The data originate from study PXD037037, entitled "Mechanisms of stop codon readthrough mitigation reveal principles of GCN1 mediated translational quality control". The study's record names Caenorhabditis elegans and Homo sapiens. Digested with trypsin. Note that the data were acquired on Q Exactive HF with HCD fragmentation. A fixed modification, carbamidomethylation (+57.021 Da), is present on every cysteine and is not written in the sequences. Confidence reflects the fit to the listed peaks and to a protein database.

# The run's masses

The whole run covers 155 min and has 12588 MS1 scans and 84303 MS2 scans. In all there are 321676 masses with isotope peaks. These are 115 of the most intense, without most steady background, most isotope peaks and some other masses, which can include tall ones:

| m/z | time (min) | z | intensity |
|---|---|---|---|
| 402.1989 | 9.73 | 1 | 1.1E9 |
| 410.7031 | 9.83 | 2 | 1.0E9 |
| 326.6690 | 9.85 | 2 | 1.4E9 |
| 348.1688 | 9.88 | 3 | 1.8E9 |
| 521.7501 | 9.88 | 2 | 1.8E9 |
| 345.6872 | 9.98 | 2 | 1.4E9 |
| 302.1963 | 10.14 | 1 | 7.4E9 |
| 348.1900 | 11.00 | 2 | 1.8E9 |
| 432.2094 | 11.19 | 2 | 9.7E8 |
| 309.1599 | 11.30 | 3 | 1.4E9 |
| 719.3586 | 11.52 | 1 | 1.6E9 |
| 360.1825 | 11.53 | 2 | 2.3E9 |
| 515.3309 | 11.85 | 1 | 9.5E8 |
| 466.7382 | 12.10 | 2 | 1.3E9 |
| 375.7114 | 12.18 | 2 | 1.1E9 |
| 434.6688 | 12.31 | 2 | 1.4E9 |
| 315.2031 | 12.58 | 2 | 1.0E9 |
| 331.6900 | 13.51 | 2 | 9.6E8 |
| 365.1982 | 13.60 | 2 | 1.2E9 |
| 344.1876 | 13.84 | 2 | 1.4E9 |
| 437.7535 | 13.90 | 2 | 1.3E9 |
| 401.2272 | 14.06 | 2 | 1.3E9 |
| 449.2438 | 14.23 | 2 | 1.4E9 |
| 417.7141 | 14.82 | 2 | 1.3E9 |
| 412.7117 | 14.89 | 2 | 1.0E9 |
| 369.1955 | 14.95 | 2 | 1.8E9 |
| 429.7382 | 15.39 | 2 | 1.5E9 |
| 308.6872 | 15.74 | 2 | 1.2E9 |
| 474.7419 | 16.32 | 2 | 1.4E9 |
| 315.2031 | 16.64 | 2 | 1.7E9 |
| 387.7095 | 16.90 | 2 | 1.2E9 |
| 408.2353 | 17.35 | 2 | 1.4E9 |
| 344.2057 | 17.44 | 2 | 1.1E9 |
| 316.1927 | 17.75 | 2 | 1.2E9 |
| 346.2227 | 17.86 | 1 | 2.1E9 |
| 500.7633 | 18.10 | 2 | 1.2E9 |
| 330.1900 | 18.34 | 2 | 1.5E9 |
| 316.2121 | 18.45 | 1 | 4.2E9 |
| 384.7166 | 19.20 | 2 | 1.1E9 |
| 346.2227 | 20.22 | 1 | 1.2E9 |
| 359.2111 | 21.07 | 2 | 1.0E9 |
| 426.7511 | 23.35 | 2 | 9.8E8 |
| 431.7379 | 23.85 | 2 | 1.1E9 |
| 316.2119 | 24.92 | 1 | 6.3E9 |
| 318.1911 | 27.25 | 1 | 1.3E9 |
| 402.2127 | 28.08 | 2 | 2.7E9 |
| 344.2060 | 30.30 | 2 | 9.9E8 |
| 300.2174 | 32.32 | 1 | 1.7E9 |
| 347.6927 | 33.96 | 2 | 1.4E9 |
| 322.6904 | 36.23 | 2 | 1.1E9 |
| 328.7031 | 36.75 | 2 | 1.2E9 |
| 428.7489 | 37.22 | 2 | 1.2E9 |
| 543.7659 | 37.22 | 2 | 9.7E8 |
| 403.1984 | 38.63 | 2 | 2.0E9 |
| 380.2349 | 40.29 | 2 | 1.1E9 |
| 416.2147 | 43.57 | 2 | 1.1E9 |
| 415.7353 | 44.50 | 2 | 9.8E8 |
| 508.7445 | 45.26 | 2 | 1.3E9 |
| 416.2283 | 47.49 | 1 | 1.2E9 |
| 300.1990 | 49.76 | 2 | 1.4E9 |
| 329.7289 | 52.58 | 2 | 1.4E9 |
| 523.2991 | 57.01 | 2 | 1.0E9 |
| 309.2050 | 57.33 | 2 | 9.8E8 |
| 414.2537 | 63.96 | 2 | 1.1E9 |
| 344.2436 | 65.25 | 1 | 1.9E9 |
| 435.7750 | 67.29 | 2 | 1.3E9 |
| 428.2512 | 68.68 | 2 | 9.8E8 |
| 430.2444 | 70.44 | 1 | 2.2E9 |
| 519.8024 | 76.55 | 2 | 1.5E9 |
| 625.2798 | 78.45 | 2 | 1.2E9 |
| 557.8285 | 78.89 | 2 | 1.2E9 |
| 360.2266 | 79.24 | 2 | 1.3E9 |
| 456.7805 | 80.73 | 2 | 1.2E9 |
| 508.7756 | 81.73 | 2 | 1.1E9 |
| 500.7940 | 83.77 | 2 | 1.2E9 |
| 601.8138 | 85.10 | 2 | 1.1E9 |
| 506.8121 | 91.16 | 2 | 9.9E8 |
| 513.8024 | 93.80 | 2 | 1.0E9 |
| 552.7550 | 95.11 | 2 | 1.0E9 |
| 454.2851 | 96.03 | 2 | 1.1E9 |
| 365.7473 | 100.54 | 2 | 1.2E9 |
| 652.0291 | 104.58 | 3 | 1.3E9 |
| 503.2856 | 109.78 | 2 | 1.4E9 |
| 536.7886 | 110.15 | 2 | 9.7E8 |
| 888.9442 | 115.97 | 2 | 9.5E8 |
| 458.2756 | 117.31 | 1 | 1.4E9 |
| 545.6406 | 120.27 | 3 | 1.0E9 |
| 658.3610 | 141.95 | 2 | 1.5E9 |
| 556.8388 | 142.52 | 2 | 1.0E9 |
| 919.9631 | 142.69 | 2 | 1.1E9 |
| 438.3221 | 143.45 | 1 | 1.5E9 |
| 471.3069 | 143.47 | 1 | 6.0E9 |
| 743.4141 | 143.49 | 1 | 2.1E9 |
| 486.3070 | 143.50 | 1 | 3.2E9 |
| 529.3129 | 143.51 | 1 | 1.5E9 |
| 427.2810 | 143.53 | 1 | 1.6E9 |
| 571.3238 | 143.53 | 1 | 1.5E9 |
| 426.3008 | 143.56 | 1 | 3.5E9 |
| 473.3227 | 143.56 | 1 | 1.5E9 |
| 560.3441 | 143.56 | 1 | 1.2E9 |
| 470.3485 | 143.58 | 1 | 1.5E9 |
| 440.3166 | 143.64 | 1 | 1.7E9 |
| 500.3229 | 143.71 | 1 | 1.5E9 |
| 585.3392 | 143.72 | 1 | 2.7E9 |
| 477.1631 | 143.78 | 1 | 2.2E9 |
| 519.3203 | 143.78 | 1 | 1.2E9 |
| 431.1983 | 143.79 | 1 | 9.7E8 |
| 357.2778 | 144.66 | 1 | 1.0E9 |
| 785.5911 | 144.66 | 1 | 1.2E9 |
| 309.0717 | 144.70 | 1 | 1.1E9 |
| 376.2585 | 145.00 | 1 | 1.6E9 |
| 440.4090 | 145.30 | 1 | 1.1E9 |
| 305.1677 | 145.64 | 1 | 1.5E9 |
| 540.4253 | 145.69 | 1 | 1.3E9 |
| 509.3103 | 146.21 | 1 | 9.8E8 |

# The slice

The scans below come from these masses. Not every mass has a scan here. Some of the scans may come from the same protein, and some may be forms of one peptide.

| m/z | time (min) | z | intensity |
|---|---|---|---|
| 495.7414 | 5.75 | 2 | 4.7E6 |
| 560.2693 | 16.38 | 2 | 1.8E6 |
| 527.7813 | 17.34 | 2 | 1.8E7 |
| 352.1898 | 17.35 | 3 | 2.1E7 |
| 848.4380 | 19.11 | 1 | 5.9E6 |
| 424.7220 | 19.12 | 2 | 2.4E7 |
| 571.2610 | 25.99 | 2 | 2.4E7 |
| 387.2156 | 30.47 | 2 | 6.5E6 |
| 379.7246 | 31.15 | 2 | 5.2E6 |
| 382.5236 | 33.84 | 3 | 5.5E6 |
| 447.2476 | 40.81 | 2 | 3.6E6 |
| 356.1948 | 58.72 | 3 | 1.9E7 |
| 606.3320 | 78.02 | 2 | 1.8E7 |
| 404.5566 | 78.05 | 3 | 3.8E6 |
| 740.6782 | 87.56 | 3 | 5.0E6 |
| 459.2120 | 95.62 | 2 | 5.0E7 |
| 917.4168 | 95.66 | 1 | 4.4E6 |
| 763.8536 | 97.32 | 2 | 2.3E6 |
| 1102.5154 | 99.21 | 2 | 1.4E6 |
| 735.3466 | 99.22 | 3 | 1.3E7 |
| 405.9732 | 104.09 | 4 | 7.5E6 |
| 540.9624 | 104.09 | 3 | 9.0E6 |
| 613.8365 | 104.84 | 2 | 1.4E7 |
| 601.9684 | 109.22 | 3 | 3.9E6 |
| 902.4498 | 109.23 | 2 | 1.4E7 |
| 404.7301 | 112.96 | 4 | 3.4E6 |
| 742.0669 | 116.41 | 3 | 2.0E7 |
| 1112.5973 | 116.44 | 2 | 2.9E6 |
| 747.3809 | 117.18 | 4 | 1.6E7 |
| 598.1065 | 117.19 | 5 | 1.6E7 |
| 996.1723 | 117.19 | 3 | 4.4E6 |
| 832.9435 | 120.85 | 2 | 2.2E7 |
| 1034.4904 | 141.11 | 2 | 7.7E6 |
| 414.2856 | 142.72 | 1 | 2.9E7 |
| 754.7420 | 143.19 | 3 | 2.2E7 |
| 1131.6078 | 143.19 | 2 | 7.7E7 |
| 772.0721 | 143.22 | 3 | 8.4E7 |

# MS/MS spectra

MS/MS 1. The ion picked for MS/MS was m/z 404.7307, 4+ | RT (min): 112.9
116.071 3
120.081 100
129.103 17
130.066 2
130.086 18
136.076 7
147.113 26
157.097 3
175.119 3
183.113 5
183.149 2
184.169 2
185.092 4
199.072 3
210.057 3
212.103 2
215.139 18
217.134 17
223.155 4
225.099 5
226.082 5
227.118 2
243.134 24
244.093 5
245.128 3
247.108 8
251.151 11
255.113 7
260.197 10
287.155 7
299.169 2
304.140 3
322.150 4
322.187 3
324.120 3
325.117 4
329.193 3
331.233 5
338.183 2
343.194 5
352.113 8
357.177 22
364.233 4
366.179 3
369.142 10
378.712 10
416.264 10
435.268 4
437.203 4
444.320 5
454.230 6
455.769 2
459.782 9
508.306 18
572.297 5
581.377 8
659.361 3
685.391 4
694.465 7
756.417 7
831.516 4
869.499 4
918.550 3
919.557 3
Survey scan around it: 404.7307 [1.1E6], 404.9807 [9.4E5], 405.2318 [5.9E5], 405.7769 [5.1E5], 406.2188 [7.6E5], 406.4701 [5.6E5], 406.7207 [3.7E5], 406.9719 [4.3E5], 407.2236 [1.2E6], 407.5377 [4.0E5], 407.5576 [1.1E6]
Plausible peptides:
* LENPFPSHLHLAIK (99%)
Matched peaks:
147.11,y1
260.20,y2
331.23,y3
444.32,y4
581.38,y5
694.47,y6
831.52,y7
416.26,y7^2+
918.55,y8
459.78,y8^2+
508.31,y9^2+
243.13,b2
357.18,b3
454.23,b4
129.10,y1-H2O
130.09,y1-NH3
437.20,b4-NH3
215.14,a2
157.10,int. PS-CO
185.09,int. PS
212.10,int. NP
217.13,int. PF-CO
223.16,int. HL-CO
225.10,int. SH
226.08,int. EN-H2O
244.09,int. EN
245.13,int. PF
251.15,int. HL
304.14,int. PSH-H2O
322.15,int. PSH
322.19,int. HLA
338.18,int. SHL
364.23,int. LHL
435.27,int. LHLA
572.30,int. PSHLH
120.08,immonium F
919.56,y8 isotope

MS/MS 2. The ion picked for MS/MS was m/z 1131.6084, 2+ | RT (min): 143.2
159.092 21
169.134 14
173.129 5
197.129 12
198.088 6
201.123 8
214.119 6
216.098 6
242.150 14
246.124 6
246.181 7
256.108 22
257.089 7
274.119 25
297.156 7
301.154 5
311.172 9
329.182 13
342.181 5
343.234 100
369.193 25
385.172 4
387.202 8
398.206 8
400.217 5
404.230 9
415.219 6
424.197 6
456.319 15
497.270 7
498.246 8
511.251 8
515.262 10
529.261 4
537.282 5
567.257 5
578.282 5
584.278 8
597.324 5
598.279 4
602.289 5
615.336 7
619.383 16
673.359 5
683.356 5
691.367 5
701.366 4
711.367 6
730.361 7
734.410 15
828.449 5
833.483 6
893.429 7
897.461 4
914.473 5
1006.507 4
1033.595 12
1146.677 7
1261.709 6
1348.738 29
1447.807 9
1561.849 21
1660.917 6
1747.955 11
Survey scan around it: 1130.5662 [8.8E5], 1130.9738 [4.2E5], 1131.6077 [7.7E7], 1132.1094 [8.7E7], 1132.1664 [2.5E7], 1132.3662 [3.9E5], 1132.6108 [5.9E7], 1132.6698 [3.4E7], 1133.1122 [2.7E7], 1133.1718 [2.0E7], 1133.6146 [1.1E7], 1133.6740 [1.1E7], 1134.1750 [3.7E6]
Plausible peptides:
* WSLQSVNVSDISLVDYIPVK (99%)
Matched peaks:
246.18,y2
343.23,y3
456.32,y4
619.38,y5
734.41,y6
833.48,y7
1033.60,y9
1146.68,y10
1261.71,y11
1348.74,y12
1447.81,y13
1561.85,y14
1660.92,y15
1747.96,y16
274.12,b2
387.20,b3
515.26,b4
602.29,b5
701.37,b6
914.47,b8
256.11,b2-H2O
369.19,b3-H2O
584.28,b5-H2O
683.36,b6-H2O
246.12,a2
169.13,int. PV-CO
173.13,int. SL-CO
197.13,int. PV
198.09,int. QS-H2O
201.12,int. SL
214.12,int. VN
216.10,int. QS
242.15,int. LQ
301.15,int. SVN
311.17,int. SLQ-H2O
329.18,int. SLQ
400.22,int. SVNV
415.22,int. VSDI
159.09,immonium W

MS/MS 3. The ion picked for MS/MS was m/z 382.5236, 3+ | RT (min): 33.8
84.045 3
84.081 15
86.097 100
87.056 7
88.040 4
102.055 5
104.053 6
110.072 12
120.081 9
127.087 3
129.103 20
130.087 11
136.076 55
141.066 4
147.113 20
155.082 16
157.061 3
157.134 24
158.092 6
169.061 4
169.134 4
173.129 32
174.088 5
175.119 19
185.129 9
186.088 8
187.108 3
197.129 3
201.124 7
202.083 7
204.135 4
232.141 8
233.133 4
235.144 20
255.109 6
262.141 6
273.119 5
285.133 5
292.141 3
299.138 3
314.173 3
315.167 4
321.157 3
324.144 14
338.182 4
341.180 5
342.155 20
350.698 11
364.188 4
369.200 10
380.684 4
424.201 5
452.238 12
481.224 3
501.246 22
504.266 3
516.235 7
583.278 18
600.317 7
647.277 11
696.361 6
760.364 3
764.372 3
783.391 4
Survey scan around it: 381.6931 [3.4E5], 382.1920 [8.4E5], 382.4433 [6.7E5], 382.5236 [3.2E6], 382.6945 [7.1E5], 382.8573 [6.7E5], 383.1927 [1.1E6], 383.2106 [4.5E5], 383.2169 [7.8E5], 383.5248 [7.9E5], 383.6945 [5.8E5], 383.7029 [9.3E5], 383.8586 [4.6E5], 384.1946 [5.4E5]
Plausible peptides:
* LANSLMM(+15.99)HGR (98%)
Matched peaks:
175.12,y1
232.14,y2
369.20,y3
516.24,y4
647.28,y5
324.14,y5^2+
760.36,y6
380.68,y6^2+
424.20,y7^2+
481.22,y8^2+
185.13,b2
158.09,y1-NH3
452.24,y4-CH4SO
583.28,y5-CH4SO
292.14,y5-CH4SO^2+
696.36,y6-CH4SO
783.39,y7-CH4SO
157.13,a2
255.11,int. ANS-H2O
273.12,int. ANS
315.17,int. NSL
86.10,immonium L/I
87.06,immonium N
104.05,immonium M
110.07,immonium H

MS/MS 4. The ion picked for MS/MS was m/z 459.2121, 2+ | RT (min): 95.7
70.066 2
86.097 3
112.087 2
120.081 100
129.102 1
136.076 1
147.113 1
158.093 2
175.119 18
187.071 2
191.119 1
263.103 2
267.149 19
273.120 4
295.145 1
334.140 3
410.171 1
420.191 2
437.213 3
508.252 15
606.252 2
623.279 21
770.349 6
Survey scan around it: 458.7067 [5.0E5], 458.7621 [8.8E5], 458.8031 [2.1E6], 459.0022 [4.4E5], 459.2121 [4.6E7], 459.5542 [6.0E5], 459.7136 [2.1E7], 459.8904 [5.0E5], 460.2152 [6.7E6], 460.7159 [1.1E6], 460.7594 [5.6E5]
Plausible peptides:
* FFDAFDR (99%)
Matched peaks:
175.12,y1
437.21,y3
508.25,y4
623.28,y5
770.35,y6
295.15,b2
410.17,b3
158.09,y1-NH3
273.12,y2-NH3
420.19,y3-NH3
606.25,y5-NH3
267.15,a2
187.07,int. DA
263.10,int. FD
334.14,int. FDA
112.09,immonium R-NH3
120.08,immonium F

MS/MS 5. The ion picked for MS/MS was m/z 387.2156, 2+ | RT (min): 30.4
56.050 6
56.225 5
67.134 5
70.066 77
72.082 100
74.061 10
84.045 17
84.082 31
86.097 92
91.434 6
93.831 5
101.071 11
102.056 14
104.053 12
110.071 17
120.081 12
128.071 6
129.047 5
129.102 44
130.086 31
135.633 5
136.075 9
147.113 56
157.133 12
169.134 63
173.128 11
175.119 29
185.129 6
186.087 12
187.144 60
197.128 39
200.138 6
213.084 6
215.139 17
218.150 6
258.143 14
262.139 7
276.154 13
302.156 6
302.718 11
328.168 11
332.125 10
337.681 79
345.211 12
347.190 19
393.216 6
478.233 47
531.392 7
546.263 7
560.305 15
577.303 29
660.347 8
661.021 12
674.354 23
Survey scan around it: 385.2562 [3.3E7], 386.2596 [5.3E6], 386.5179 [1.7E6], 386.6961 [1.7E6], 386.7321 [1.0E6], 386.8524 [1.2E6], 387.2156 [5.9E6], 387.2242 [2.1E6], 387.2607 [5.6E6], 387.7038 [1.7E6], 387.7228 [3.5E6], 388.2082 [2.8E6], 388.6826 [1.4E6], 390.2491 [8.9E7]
Plausible peptides:
* VPVMAEK (99%)
Matched peaks:
147.11,y1
276.15,y2
347.19,y3
478.23,y4
577.30,y5
674.35,y6
337.68,y6^2+
197.13,b2
129.10,y1-H2O
130.09,y1-NH3
258.14,y2-H2O
169.13,a2
328.17,int. PVM
332.13,int. MAE
70.07,immonium P
72.08,immonium V
84.05,immonium E-H2O
84.08,immonium K-NH3
102.06,immonium E
104.05,immonium M

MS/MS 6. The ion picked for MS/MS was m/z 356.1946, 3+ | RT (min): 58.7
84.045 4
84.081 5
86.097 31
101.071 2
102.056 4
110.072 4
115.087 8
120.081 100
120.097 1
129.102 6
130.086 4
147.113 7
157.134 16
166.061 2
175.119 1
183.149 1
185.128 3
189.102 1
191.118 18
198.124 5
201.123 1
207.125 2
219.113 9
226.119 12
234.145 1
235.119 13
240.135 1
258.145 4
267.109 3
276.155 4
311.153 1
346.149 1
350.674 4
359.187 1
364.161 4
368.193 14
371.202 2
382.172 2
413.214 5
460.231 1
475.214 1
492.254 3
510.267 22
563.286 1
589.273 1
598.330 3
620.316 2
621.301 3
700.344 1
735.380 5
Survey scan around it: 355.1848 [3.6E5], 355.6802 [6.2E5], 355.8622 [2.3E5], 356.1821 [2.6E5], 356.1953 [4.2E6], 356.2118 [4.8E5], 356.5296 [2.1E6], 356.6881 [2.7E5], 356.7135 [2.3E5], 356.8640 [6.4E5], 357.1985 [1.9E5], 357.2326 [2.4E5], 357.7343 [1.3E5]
Plausible peptides:
* FALPQPHEK (99%)
Matched peaks:
147.11,y1
276.16,y2
413.21,y3
510.27,y4
735.38,y6
368.19,y6^2+
219.11,b2
129.10,y1-H2O
130.09,y1-NH3
258.15,y2-H2O
492.25,y4-H2O
620.32,y5-H2O
621.30,y5-NH3
311.15,y5-NH3^2+
359.19,y6-H2O^2+
191.12,a2
157.13,int. AL-CO
185.13,int. AL
198.12,int. PQ-CO
207.13,int. PH-CO
226.12,int. PQ
235.12,int. PH
267.11,int. HE
346.15,int. PHE-H2O
364.16,int. PHE
460.23,int. PQPH
589.27,int. PQPHE
84.05,immonium E-H2O
84.08,immonium K-NH3
86.10,immonium L/I
101.07,immonium Q
102.06,immonium E
110.07,immonium H
120.08,immonium F

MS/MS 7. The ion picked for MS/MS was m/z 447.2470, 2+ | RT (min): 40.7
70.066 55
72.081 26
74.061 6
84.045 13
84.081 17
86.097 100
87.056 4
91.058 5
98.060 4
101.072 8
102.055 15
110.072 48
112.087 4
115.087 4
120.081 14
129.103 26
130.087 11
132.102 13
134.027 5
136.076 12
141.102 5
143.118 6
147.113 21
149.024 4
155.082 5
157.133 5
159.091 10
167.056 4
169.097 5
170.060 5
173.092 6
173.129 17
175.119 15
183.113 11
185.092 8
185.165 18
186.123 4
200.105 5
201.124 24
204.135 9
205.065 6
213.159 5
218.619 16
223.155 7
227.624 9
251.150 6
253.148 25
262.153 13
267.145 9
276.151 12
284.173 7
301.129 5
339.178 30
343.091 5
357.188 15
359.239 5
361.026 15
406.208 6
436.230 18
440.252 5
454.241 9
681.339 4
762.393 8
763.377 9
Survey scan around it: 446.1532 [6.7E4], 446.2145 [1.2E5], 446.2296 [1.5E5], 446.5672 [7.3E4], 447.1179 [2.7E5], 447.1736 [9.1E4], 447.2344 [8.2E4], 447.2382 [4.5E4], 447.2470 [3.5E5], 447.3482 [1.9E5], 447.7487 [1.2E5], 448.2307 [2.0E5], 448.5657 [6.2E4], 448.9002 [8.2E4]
Plausible peptides:
* EARPPPNL (90%)
Matched peaks:
132.10,y1
440.25,y4
357.19,b3
454.24,b4
227.62,b4^2+
276.15,b5^2+
762.39,b7
339.18,b3-H2O
436.23,b4-H2O
218.62,b4-H2O^2+
267.15,b5-H2O^2+
102.06,a1
173.09,a2
406.21,int. PPPN
70.07,immonium P
84.05,immonium E-H2O
86.10,immonium L/I
87.06,immonium N
112.09,immonium R-NH3

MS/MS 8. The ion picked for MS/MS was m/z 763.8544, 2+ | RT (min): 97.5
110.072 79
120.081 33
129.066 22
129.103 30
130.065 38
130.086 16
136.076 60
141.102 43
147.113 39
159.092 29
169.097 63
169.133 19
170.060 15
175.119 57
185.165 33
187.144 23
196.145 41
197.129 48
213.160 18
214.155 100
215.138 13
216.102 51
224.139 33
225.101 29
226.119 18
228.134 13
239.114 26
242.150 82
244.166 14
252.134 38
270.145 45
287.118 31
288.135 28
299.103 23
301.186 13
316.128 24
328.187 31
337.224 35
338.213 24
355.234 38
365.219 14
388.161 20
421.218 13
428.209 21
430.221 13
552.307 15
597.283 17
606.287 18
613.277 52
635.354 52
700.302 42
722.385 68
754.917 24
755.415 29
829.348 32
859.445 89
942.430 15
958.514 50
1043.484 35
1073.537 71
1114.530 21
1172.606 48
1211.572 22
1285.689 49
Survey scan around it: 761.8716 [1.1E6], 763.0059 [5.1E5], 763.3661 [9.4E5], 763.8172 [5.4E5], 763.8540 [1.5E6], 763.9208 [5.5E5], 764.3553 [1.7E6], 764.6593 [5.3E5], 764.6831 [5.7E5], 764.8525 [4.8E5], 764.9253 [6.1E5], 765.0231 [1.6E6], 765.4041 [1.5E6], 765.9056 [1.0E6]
Plausible peptides:
* WEPATIESPQTHM (99%)
Matched peaks:
287.12,y2
388.16,y3
613.28,y5
700.30,y6
829.35,y7
942.43,y8
1043.48,y9
1114.53,y10
1211.57,y11
606.29,y11^2+
316.13,b2
597.28,y11-H2O^2+
288.14,a2
252.13,int. PAT-H2O
270.15,int. PAT
110.07,immonium H
159.09,immonium W

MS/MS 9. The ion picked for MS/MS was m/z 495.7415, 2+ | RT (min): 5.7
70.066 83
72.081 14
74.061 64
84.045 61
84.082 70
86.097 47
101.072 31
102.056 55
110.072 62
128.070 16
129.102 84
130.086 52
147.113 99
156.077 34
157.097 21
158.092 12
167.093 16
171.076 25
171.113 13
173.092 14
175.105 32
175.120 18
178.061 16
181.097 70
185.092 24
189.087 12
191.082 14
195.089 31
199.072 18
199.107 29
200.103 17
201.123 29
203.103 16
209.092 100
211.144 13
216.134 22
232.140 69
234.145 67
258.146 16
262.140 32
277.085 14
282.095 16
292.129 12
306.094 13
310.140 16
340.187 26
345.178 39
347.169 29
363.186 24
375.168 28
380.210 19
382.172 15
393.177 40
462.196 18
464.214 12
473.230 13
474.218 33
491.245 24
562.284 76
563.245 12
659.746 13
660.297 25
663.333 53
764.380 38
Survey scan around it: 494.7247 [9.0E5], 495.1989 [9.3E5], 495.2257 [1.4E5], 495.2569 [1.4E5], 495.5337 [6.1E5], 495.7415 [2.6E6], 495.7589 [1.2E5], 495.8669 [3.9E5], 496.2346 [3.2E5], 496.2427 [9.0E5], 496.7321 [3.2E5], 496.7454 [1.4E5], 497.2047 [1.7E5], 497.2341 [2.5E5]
Plausible peptides:
* EPTTAQESK (99%)
Matched peaks:
147.11,y1
234.15,y2
363.19,y3
491.25,y4
562.28,y5
663.33,y6
764.38,y7
129.10,y1-H2O
130.09,y1-NH3
216.13,y2-H2O
345.18,y3-H2O
474.22,y4-NH3
209.09,b2-H2O
310.14,b3-H2O
102.06,a1
199.11,a2
70.07,immonium P
74.06,immonium T
84.05,immonium E-H2O
84.08,immonium K-NH3
101.07,immonium Q

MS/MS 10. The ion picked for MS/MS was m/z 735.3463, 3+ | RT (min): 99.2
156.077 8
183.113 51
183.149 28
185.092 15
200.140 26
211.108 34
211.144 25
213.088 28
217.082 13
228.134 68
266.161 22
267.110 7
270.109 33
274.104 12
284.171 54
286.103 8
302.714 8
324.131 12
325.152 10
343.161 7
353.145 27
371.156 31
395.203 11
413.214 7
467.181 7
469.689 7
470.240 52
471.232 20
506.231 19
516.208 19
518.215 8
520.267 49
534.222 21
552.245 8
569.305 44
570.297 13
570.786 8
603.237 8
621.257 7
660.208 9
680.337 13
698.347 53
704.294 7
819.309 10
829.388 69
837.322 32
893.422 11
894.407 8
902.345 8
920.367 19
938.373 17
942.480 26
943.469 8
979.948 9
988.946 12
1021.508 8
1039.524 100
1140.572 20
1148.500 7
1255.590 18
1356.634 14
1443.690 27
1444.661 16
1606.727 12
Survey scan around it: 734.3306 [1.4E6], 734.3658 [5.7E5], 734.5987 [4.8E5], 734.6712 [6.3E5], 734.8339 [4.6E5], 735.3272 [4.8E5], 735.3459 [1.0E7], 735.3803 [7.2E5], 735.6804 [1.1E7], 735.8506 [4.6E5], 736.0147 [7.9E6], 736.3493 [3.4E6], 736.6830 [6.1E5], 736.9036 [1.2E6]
Plausible peptides:
* INPDGTYSTDTPLMEVGEHK (99%)
Matched peaks:
284.17,y2
413.21,y3
470.24,y4
569.31,y5
698.35,y6
829.39,y7
942.48,y8
1039.52,y9
520.27,y9^2+
1140.57,y10
570.79,y10^2+
1255.59,y11
1356.63,y12
1443.69,y13
1606.73,y14
988.95,y18^2+
228.13,b2
266.16,y2-H2O
395.20,y3-H2O
680.34,y6-H2O
1021.51,y9-H2O
979.95,y18-H2O^2+
211.11,b2-NH3
200.14,a2
183.15,int. PL-CO
185.09,int. PD-CO
211.14,int. PL
213.09,int. PD
217.08,int. TD
267.11,int. EH
270.11,int. PDG
274.10,int. DGT
324.13,int. GEH
371.16,int. PDGT
467.18,int. YSTD
534.22,int. PDGTY
570.30,int. PLMEV

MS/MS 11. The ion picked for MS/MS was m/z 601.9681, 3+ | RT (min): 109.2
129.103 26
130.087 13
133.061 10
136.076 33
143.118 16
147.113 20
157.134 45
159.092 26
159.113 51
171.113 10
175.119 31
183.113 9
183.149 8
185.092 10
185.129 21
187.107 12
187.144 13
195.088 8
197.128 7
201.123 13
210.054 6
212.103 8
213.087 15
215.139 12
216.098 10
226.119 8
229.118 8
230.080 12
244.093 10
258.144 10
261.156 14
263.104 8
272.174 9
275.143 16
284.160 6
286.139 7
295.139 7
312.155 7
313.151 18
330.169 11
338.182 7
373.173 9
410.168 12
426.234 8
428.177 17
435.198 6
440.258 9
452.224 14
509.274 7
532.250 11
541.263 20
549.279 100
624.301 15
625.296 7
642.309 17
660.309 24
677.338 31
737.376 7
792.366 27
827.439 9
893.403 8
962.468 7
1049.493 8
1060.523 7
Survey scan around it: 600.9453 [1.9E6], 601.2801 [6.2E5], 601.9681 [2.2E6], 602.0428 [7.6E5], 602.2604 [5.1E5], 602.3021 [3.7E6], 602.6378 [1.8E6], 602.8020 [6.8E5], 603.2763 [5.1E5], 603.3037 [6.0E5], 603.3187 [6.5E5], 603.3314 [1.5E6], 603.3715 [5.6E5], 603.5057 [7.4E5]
Plausible peptides:
* DPSQITISGLDQPNYR (99%)
Matched peaks:
175.12,y1
338.18,y2
452.22,y3
549.28,y4
275.14,y4^2+
677.34,y5
792.37,y6
962.47,y8
1049.49,y9
213.09,b2
428.18,b4
541.26,b5
642.31,b6
435.20,y3-NH3
532.25,y4-NH3
660.31,y5-NH3
410.17,b4-H2O
624.30,b6-H2O
737.38,b7-H2O
185.09,a2
143.12,int. GL-CO
171.11,int. GL
183.11,int. IS-H2O
187.14,int. IT-CO
197.13,int. IT-H2O
201.12,int. IS
212.10,int. PN
215.14,int. IT
216.10,int. SQ
226.12,int. QP
229.12,int. LD
244.09,int. DQ
258.14,int. ISG
286.14,int. GLD
295.14,int. PSQ-H2O
313.15,int. PSQ
373.17,int. SGLD
426.23,int. PSQI
136.08,immonium Y

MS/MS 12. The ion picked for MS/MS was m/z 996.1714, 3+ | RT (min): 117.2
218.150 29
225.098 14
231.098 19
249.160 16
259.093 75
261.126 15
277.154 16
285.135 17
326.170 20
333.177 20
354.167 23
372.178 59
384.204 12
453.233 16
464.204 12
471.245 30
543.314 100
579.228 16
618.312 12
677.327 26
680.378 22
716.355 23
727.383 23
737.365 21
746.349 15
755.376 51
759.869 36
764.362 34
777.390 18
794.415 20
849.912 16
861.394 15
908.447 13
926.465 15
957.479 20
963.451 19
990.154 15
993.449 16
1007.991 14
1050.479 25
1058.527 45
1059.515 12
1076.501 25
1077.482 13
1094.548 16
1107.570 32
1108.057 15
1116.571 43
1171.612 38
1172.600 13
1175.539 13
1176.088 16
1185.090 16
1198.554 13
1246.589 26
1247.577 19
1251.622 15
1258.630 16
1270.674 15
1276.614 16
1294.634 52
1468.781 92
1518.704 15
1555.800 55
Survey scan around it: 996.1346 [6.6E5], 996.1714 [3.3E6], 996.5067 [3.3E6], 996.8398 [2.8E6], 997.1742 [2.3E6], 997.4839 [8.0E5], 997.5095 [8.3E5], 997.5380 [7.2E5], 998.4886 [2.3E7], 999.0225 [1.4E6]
Plausible peptides:
* EEIVFHPEIAEHSPTVLTYNHPIDAK (99%)
Matched peaks:
218.15,y2
333.18,y3
543.31,y5
680.38,y6
794.42,y7
957.48,y8
1058.53,y9
1171.61,y10
1270.67,y11
1468.78,y13
1555.80,y14
1116.57,y20^2+
1185.09,y21^2+
1258.63,y22^2+
259.09,b2
372.18,b3
471.25,b4
618.31,b5
755.38,b6
1094.55,b9
1294.63,b11
716.36,b12^2+
759.87,b13^2+
908.45,b16^2+
777.39,y7-NH3
1107.57,y20-H2O^2+
1108.06,y20-NH3^2+
1176.09,y21-H2O^2+
354.17,b3-H2O
453.23,b4-H2O
737.37,b6-H2O
963.45,b8-H2O
1276.61,b11-H2O
849.91,b15-H2O^2+
231.10,a2
990.15,p-H2O^3+
225.10,int. HS
285.14,int. FH
326.17,int. PID
384.20,int. VFH
677.33,int. PEIAEH

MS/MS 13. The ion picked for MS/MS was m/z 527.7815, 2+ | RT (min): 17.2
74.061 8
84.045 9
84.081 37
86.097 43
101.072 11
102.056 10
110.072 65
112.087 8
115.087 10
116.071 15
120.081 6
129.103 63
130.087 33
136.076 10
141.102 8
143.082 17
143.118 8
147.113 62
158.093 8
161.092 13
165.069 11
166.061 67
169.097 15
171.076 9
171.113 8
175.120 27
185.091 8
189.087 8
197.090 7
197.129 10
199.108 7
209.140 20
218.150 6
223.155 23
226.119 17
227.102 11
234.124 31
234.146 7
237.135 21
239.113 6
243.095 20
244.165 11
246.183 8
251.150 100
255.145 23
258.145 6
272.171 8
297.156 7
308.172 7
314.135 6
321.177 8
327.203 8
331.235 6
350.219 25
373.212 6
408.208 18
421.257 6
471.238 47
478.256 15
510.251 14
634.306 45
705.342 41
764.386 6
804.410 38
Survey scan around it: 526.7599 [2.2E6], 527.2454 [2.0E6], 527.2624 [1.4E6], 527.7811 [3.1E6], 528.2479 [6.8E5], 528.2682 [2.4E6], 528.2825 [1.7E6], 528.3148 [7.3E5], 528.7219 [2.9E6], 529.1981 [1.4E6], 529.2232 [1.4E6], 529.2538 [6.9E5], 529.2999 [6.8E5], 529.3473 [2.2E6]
Plausible peptides:
* IHVAPESSSK (99%)
Matched peaks:
147.11,y1
234.15,y2
321.18,y3
408.21,y4
634.31,y6
705.34,y7
804.41,y8
471.24,y9^2+
251.15,b2
350.22,b3
421.26,b4
129.10,y1-H2O
130.09,y1-NH3
223.16,a2
141.10,int. AP-CO
143.12,int. VA-CO
169.10,int. AP
171.11,int. VA
199.11,int. PE-CO
209.14,int. HV-CO
227.10,int. PE
237.14,int. HV
308.17,int. HVA
314.14,int. PES
84.05,immonium E-H2O
84.08,immonium K-NH3
86.10,immonium L/I
102.06,immonium E
110.07,immonium H

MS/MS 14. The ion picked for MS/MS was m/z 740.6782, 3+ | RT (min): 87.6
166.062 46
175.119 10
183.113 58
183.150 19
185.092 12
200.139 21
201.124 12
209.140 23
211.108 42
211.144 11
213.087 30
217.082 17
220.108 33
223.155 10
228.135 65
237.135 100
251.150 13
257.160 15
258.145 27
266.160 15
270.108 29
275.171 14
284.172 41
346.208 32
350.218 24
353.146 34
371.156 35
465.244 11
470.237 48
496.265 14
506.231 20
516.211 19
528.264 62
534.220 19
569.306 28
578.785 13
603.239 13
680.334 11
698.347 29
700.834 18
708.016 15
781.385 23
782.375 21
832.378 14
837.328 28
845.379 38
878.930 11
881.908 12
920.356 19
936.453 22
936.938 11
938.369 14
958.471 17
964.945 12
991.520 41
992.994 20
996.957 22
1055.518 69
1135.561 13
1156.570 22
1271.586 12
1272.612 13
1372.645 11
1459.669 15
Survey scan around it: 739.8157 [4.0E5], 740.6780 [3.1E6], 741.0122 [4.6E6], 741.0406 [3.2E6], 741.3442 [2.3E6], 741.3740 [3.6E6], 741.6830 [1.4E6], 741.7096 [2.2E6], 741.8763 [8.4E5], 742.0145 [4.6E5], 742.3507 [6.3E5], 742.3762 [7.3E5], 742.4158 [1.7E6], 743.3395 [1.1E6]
Compared with scan 10, this peptide measures about 16.00 Da heavier. Shared peaks include that scan's b2, y2, y4, y5 and y6. Shifted by that mass, divided by the ion's charge: that scan's y7 to 845.38, y8 to 958.47, y9 to 1055.52, y9^2+ to 528.26, y10 to 1156.57.
Plausible peptides:
* INPDGTYSTDTPLM(+15.99)EVGEHK (99%)
Matched peaks:
284.17,y2
470.24,y4
569.31,y5
698.35,y6
845.38,y7
958.47,y8
1055.52,y9
528.26,y9^2+
1156.57,y10
578.79,y10^2+
1271.59,y11
1372.65,y12
1459.67,y13
996.96,y18^2+
228.14,b2
266.16,y2-H2O
680.33,y6-H2O
781.39,y7-CH4SO
991.52,y9-CH4SO
496.27,y9-CH4SO^2+
881.91,y16-H2O^2+
964.95,y18-CH4SO^2+
211.11,b2-NH3
200.14,a2
270.11,int. PDG
371.16,int. PDGT
534.22,int. PDGTY

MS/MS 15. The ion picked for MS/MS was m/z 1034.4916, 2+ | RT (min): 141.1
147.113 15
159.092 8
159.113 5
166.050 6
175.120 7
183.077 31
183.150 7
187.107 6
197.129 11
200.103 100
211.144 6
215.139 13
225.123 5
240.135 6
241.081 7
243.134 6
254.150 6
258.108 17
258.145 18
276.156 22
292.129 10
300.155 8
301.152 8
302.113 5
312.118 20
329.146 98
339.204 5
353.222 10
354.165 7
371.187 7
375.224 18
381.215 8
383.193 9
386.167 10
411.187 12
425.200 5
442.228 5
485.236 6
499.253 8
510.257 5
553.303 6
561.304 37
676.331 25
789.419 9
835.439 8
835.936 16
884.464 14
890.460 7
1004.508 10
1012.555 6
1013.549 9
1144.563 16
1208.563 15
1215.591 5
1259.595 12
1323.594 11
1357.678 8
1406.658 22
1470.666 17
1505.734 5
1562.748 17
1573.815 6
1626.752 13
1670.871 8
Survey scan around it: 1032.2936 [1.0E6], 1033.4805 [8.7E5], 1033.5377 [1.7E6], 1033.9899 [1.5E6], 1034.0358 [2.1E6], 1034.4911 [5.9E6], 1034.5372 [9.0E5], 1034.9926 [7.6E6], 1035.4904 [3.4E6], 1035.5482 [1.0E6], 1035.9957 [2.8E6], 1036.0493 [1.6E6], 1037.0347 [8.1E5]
Plausible peptides:
* AQEIGVFDGM(+15.99)NTLDWVEK (99%)
Matched peaks:
147.11,y1
276.16,y2
375.22,y3
561.30,y4
676.33,y5
789.42,y6
890.46,y7
1004.51,y8
1208.56,y10
1323.59,y11
1470.67,y12
1626.75,y14
200.10,b2
329.15,b3
442.23,b4
499.25,b5
258.15,y2-H2O
1144.56,y10-CH4SO
1259.60,y11-CH4SO
1406.66,y12-CH4SO
1505.73,y13-CH4SO
1562.75,y14-CH4SO
183.08,b2-NH3
312.12,b3-NH3
425.20,b4-NH3
301.15,a3
197.13,int. TL-H2O
215.14,int. TL
225.12,int. EI-H2O
243.13,int. EI
258.11,int. QE
300.16,int. EIG
302.11,int. DW
159.09,immonium W

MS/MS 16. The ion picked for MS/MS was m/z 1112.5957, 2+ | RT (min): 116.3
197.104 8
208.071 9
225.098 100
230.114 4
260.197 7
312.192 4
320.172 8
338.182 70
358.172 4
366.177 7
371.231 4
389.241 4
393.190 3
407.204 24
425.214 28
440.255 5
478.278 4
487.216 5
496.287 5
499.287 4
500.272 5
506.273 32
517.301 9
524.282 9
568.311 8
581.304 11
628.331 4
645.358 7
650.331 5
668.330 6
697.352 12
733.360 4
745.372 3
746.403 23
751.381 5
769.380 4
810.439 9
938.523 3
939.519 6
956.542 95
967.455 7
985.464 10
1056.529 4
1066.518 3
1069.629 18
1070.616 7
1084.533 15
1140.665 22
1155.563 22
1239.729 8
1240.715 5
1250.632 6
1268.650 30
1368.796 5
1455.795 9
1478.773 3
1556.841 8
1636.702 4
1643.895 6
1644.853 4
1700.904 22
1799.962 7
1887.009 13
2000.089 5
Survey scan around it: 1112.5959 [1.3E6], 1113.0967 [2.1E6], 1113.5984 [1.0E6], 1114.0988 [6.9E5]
Plausible peptides:
* SHLSVGSTSEVALPITQQELK (99%)
Matched peaks:
260.20,y2
389.24,y3
517.30,y4
645.36,y5
746.40,y6
956.54,y8
1069.63,y9
1140.67,y10
1239.73,y11
1455.80,y13
1556.84,y14
1643.90,y15
1700.90,y16
1799.96,y17
1887.01,y18
2000.09,y19
225.10,b2
338.18,b3
425.21,b4
524.28,b5
581.30,b6
668.33,b7
769.38,b8
985.46,b10
1084.53,b11
1155.56,b12
1268.65,b13
1478.77,b15
371.23,y3-H2O
499.29,y4-H2O
500.27,y4-NH3
628.33,y5-NH3
938.52,y8-H2O
939.52,y8-NH3
320.17,b3-H2O
407.20,b4-H2O
506.27,b5-H2O
650.33,b7-H2O
751.38,b8-H2O
967.46,b10-H2O
1066.52,b11-H2O
1250.63,b13-H2O
197.10,a2
496.29,a5
1056.53,a11
230.11,int. TQ
312.19,int. PIT
358.17,int. TQQ
487.22,int. TQQE
568.31,int. PITQQ
697.35,int. PITQQE

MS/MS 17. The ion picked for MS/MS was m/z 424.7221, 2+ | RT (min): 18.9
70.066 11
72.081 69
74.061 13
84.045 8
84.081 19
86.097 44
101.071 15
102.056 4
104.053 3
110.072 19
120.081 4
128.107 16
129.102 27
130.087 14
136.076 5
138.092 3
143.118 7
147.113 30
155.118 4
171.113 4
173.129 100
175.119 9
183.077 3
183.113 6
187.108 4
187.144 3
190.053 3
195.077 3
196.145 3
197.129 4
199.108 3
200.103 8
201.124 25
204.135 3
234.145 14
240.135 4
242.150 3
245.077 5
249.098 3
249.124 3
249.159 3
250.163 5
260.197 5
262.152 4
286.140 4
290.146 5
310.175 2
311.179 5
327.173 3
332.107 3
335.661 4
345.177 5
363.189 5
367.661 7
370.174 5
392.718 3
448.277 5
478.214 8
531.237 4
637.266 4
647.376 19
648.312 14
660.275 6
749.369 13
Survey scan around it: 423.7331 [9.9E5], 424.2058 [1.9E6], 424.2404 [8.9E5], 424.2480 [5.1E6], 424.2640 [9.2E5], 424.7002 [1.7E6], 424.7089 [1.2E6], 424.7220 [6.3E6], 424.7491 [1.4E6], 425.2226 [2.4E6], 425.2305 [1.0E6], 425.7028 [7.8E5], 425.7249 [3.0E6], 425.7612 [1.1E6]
Plausible peptides:
* VTGIDESK (99%)
Matched peaks:
147.11,y1
234.15,y2
363.19,y3
478.21,y4
749.37,y7
201.12,b2
129.10,y1-H2O
130.09,y1-NH3
345.18,y3-H2O
183.11,b2-H2O
240.14,b3-H2O
173.13,a2
143.12,int. GI-CO
171.11,int. GI
245.08,int. DE
286.14,int. GID
332.11,int. DES
72.08,immonium V
74.06,immonium T
84.05,immonium E-H2O
84.08,immonium K-NH3
86.10,immonium L/I
102.06,immonium E

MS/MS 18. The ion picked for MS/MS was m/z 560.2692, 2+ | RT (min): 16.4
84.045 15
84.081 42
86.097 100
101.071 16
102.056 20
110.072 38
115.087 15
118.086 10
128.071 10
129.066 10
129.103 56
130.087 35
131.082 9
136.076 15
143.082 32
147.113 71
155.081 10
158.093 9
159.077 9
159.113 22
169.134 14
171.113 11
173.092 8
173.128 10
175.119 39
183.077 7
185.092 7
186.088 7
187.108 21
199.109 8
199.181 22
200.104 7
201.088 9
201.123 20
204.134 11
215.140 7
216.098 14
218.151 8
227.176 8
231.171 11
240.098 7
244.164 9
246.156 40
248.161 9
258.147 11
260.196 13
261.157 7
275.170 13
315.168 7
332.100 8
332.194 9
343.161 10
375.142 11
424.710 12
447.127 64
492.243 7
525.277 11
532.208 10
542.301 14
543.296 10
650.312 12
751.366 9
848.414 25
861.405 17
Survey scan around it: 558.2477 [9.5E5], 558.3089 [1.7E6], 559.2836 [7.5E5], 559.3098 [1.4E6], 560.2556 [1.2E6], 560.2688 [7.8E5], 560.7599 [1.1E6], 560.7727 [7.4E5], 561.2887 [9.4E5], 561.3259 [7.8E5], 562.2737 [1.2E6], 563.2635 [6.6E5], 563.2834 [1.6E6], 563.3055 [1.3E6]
Plausible peptides:
* AAEPTSATTDR (90%)
Matched peaks:
175.12,y1
492.24,y4
650.31,y6
751.37,y7
848.41,y8
424.71,y8^2+
143.08,b2
158.09,y1-NH3
115.09,a2
84.05,immonium E-H2O
102.06,immonium E

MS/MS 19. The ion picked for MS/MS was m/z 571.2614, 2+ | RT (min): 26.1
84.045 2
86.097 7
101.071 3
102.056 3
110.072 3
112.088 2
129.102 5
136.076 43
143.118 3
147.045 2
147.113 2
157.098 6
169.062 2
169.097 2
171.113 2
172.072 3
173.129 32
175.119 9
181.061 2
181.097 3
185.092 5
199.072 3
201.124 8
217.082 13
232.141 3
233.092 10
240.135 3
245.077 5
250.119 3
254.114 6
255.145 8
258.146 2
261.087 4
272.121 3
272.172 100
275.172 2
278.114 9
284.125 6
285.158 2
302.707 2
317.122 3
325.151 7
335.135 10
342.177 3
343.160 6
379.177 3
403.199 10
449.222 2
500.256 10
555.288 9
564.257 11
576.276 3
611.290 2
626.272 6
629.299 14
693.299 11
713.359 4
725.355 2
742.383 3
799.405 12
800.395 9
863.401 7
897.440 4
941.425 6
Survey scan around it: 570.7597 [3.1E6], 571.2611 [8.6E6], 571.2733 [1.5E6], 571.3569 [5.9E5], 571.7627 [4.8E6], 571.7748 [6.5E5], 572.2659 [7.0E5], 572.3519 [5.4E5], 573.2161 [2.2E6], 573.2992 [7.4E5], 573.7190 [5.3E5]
Plausible peptides:
* DEPSSAPADPR (85%)
Matched peaks:
175.12,y1
272.17,y2
555.29,y5
713.36,y7
800.40,y8
897.44,y9
449.22,y9^2+
245.08,b2
255.15,y2-NH3
217.08,a2
240.14,int. APA
284.13,int. PAD
343.16,int. PSSA
84.05,immonium E-H2O
102.06,immonium E
112.09,immonium R-NH3
Likely also present: YNGLEGQM(+15.99)GR/2 at m/z 570.76, with y2 232.14, b2 278.11, b3 335.14, y3 379.18, y5 564.26, y6 693.30, y8 863.40

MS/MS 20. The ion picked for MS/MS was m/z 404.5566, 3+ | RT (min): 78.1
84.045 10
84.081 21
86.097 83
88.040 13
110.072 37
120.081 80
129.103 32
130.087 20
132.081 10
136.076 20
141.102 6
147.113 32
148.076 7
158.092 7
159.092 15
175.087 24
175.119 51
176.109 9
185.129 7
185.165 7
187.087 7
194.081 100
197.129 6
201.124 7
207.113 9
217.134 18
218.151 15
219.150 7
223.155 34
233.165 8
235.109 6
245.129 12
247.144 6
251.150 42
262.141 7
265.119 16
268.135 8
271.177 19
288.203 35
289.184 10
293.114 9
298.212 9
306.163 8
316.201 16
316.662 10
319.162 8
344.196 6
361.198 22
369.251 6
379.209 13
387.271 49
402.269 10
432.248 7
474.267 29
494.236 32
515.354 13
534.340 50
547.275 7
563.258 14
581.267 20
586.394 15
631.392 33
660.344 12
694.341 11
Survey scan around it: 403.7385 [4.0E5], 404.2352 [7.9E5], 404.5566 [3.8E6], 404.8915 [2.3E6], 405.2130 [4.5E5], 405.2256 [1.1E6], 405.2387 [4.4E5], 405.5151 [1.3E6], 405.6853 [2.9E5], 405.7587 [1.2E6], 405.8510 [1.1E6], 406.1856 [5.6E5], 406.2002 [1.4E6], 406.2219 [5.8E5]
Plausible peptides:
* HIQDSPFVLR (99%)
Matched peaks:
175.12,y1
288.20,y2
387.27,y3
534.34,y4
631.39,y5
316.20,y5^2+
251.15,b2
379.21,b3
494.24,b4
581.27,b5
158.09,y1-NH3
271.18,y2-NH3
361.20,b3-H2O
563.26,b5-H2O
223.16,a2
217.13,int. PF-CO
219.15,int. FV-CO
245.13,int. PF
247.14,int. FV
344.20,int. PFV
84.05,immonium Q-NH3
86.10,immonium L/I
88.04,immonium D
110.07,immonium H
120.08,immonium F

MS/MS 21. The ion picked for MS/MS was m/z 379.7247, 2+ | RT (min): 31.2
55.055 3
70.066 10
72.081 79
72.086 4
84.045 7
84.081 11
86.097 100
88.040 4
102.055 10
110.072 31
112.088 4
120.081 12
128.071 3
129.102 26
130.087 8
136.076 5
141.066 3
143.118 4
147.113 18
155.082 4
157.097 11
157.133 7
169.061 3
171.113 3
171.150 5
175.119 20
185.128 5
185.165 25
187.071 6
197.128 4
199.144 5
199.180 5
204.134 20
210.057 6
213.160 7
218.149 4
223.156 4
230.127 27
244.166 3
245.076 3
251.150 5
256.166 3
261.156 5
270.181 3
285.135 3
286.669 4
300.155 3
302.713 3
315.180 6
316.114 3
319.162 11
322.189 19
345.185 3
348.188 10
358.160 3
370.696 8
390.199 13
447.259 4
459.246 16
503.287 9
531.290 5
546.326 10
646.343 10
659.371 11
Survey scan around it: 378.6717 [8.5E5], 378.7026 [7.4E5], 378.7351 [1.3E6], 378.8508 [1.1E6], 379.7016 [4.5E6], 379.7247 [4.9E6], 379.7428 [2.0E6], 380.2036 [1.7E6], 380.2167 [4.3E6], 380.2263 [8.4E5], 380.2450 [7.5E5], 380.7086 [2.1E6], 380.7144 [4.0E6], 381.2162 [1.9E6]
Plausible peptides:
* VGVLADGK (99%)
Matched peaks:
147.11,y1
204.13,y2
319.16,y3
390.20,y4
503.29,y5
659.37,y7
157.10,b2
256.17,b3
130.09,y1-NH3
129.10,a2
157.13,int. LA-CO
185.13,int. LA
185.17,int. VL-CO
187.07,int. AD
213.16,int. VL
270.18,int. GVL
300.16,int. LAD
72.08,immonium V
84.08,immonium K-NH3
86.10,immonium L/I
88.04,immonium D

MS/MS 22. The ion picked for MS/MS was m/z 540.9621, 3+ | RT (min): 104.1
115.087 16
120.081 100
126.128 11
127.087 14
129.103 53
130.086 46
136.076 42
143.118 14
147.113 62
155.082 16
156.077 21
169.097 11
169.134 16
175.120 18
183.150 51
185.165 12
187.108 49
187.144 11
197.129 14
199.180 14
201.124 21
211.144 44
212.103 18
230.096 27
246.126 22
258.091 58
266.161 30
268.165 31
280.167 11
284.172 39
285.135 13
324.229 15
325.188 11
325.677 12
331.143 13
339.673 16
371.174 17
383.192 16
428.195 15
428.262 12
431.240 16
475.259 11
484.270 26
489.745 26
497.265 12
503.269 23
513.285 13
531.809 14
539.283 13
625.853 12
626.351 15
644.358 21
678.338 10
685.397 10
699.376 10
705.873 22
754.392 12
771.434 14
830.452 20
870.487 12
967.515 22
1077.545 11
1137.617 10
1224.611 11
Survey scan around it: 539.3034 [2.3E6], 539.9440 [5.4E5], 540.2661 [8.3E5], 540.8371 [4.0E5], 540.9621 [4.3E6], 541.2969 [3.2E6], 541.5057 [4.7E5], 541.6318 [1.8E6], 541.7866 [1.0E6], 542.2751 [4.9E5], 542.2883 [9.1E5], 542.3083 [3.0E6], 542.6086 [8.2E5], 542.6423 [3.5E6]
Plausible peptides:
* IPCIGLHSVNVFHK (99%)
Matched peaks:
147.11,y1
284.17,y2
431.24,y3
644.36,y5
830.45,y7
967.52,y8
1137.62,y10
625.85,y11^2+
705.87,y12^2+
754.39,y13^2+
503.27,y13^3+
211.14,b2
371.17,b3
129.10,y1-H2O
130.09,y1-NH3
266.16,y2-H2O
513.29,y4-NH3
183.15,a2
331.14,int. CIG
428.20,int. PCIG
678.34,int. PCIGLH
120.08,immonium F
626.35,y11^2+ isotope

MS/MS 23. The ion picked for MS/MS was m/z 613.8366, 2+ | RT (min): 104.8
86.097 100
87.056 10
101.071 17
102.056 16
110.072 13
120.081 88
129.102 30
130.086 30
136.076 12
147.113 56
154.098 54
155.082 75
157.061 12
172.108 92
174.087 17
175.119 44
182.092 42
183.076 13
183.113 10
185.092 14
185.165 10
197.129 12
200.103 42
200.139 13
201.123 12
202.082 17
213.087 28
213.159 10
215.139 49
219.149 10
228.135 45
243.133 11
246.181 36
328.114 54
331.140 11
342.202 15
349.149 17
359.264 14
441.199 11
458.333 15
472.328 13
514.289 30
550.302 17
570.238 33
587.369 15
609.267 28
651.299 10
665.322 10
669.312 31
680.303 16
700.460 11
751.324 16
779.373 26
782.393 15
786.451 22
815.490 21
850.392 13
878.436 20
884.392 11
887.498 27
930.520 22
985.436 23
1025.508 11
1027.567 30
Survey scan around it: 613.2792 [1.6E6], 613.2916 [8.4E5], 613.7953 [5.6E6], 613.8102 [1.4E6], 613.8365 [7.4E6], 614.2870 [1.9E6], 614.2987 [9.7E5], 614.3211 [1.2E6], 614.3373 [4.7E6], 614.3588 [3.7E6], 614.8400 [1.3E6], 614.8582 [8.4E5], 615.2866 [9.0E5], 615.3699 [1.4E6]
Plausible peptides:
* QAPDDLEVLVK (99%)
Matched peaks:
147.11,y1
246.18,y2
359.26,y3
458.33,y4
700.46,y6
815.49,y7
930.52,y8
1027.57,y9
514.29,y9^2+
200.10,b2
129.10,y1-H2O
130.09,y1-NH3
182.09,b2-H2O
183.08,b2-NH3
751.32,b7-H2O
850.39,b8-H2O
101.07,a1
172.11,a2
328.11,int. PDD
342.20,int. LEV
441.20,int. PDDL
570.24,int. PDDLE
669.31,int. PDDLEV
86.10,immonium L/I
102.06,immonium E

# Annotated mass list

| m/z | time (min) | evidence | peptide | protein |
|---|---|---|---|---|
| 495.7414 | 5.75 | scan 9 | EPTTAQESK | fln-1 |
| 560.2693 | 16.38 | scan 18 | AAEPTSATTDR | ppk-3 |
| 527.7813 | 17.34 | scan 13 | IHVAPESSSK | fln-1 |
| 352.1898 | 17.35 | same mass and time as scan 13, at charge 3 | IHVAPESSSK | fln-1 |
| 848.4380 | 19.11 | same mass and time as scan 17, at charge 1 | VTGIDESK | fln-1 |
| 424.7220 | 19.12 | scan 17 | VTGIDESK | fln-1 |
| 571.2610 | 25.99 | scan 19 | DEPSSAPADPR | fln-1 |
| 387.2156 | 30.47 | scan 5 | VPVMAEK | fln-1 |
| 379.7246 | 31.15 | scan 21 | VGVLADGK | fln-1 |
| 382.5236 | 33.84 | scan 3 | LANSLMM(+15.99)HGR | rps-5 |
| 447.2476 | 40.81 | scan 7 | EARPPPNL | cest-25 |
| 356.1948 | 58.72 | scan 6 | FALPQPHEK | cest-25 |
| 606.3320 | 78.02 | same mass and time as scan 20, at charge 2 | HIQDSPFVLR | fln-1 |
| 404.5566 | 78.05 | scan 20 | HIQDSPFVLR | fln-1 |
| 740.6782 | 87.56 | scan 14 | INPDGTYSTDTPLM(+15.99)EVGEHK | fln-1 |
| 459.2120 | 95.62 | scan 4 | FFDAFDR | pat-10 |
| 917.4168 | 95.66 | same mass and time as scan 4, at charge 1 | FFDAFDR | pat-10 |
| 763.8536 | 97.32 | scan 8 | WEPATIESPQTHM | cest-25 |
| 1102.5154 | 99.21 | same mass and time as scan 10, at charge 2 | INPDGTYSTDTPLMEVGEHK | fln-1 |
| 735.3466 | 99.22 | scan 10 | INPDGTYSTDTPLMEVGEHK | fln-1 |
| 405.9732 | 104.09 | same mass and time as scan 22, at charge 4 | IPCIGLHSVNVFHK | fln-1 |
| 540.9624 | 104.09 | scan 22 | IPCIGLHSVNVFHK | fln-1 |
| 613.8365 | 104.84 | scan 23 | QAPDDLEVLVK | fln-1 |
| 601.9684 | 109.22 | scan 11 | DPSQITISGLDQPNYR | fln-1 |
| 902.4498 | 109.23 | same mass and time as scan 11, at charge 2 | DPSQITISGLDQPNYR | fln-1 |
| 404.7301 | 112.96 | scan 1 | LENPFPSHLHLAIK | ppk-3 |
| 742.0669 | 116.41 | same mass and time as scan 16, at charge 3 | SHLSVGSTSEVALPITQQELK | fln-1 |
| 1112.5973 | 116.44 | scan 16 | SHLSVGSTSEVALPITQQELK | fln-1 |
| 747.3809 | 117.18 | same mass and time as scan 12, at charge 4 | EEIVFHPEIAEHSPTVLTYNHPIDAK | fln-1 |
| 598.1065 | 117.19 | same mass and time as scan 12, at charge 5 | EEIVFHPEIAEHSPTVLTYNHPIDAK | fln-1 |
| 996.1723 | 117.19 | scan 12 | EEIVFHPEIAEHSPTVLTYNHPIDAK | fln-1 |
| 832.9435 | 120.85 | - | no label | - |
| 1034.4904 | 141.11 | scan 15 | AQEIGVFDGM(+15.99)NTLDWVEK | cest-25 |
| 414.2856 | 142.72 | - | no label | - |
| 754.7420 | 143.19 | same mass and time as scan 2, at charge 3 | WSLQSVNVSDISLVDYIPVK | rps-5 |
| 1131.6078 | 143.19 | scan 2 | WSLQSVNVSDISLVDYIPVK | rps-5 |
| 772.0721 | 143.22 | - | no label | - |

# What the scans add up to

- Scans 1 and 18: 2 peptides of 1-phosphatidylinositol-3-phosphate 5-kinase (ppk-3, A0A8D9I628). These scans cover residues 337-347 and 1130-1143 of its 1500 residues.
- Scans 2 and 3: 2 peptides of Small ribosomal subunit protein uS7 (rps-5, P49041). These scans cover residues 29-48 and 78-87 of its 210 residues.
- Scans 5, 9, 10, 11, 12, 13, 14, 16, 17, 19, 20, 21, 22 and 23: 13 peptides of Calponin-homology (CH) domain-containing protein (fln-1, U4PBJ9). These scans cover residues 418-431, 520-530, 541-550, 616-633, 648-655, 886-905, 1024-1039, 1215-1221, 1231-1256, 1354-1364, 1372-1380 and 1575-1595 of its 2259 residues.
- Scans 6, 7, 8 and 15: 4 peptides of Carboxylesterase type B domain-containing protein (cest-25, Q9BL43). These scans cover residues 57-65, 253-270, 505-517 and 543-550 of its 550 residues.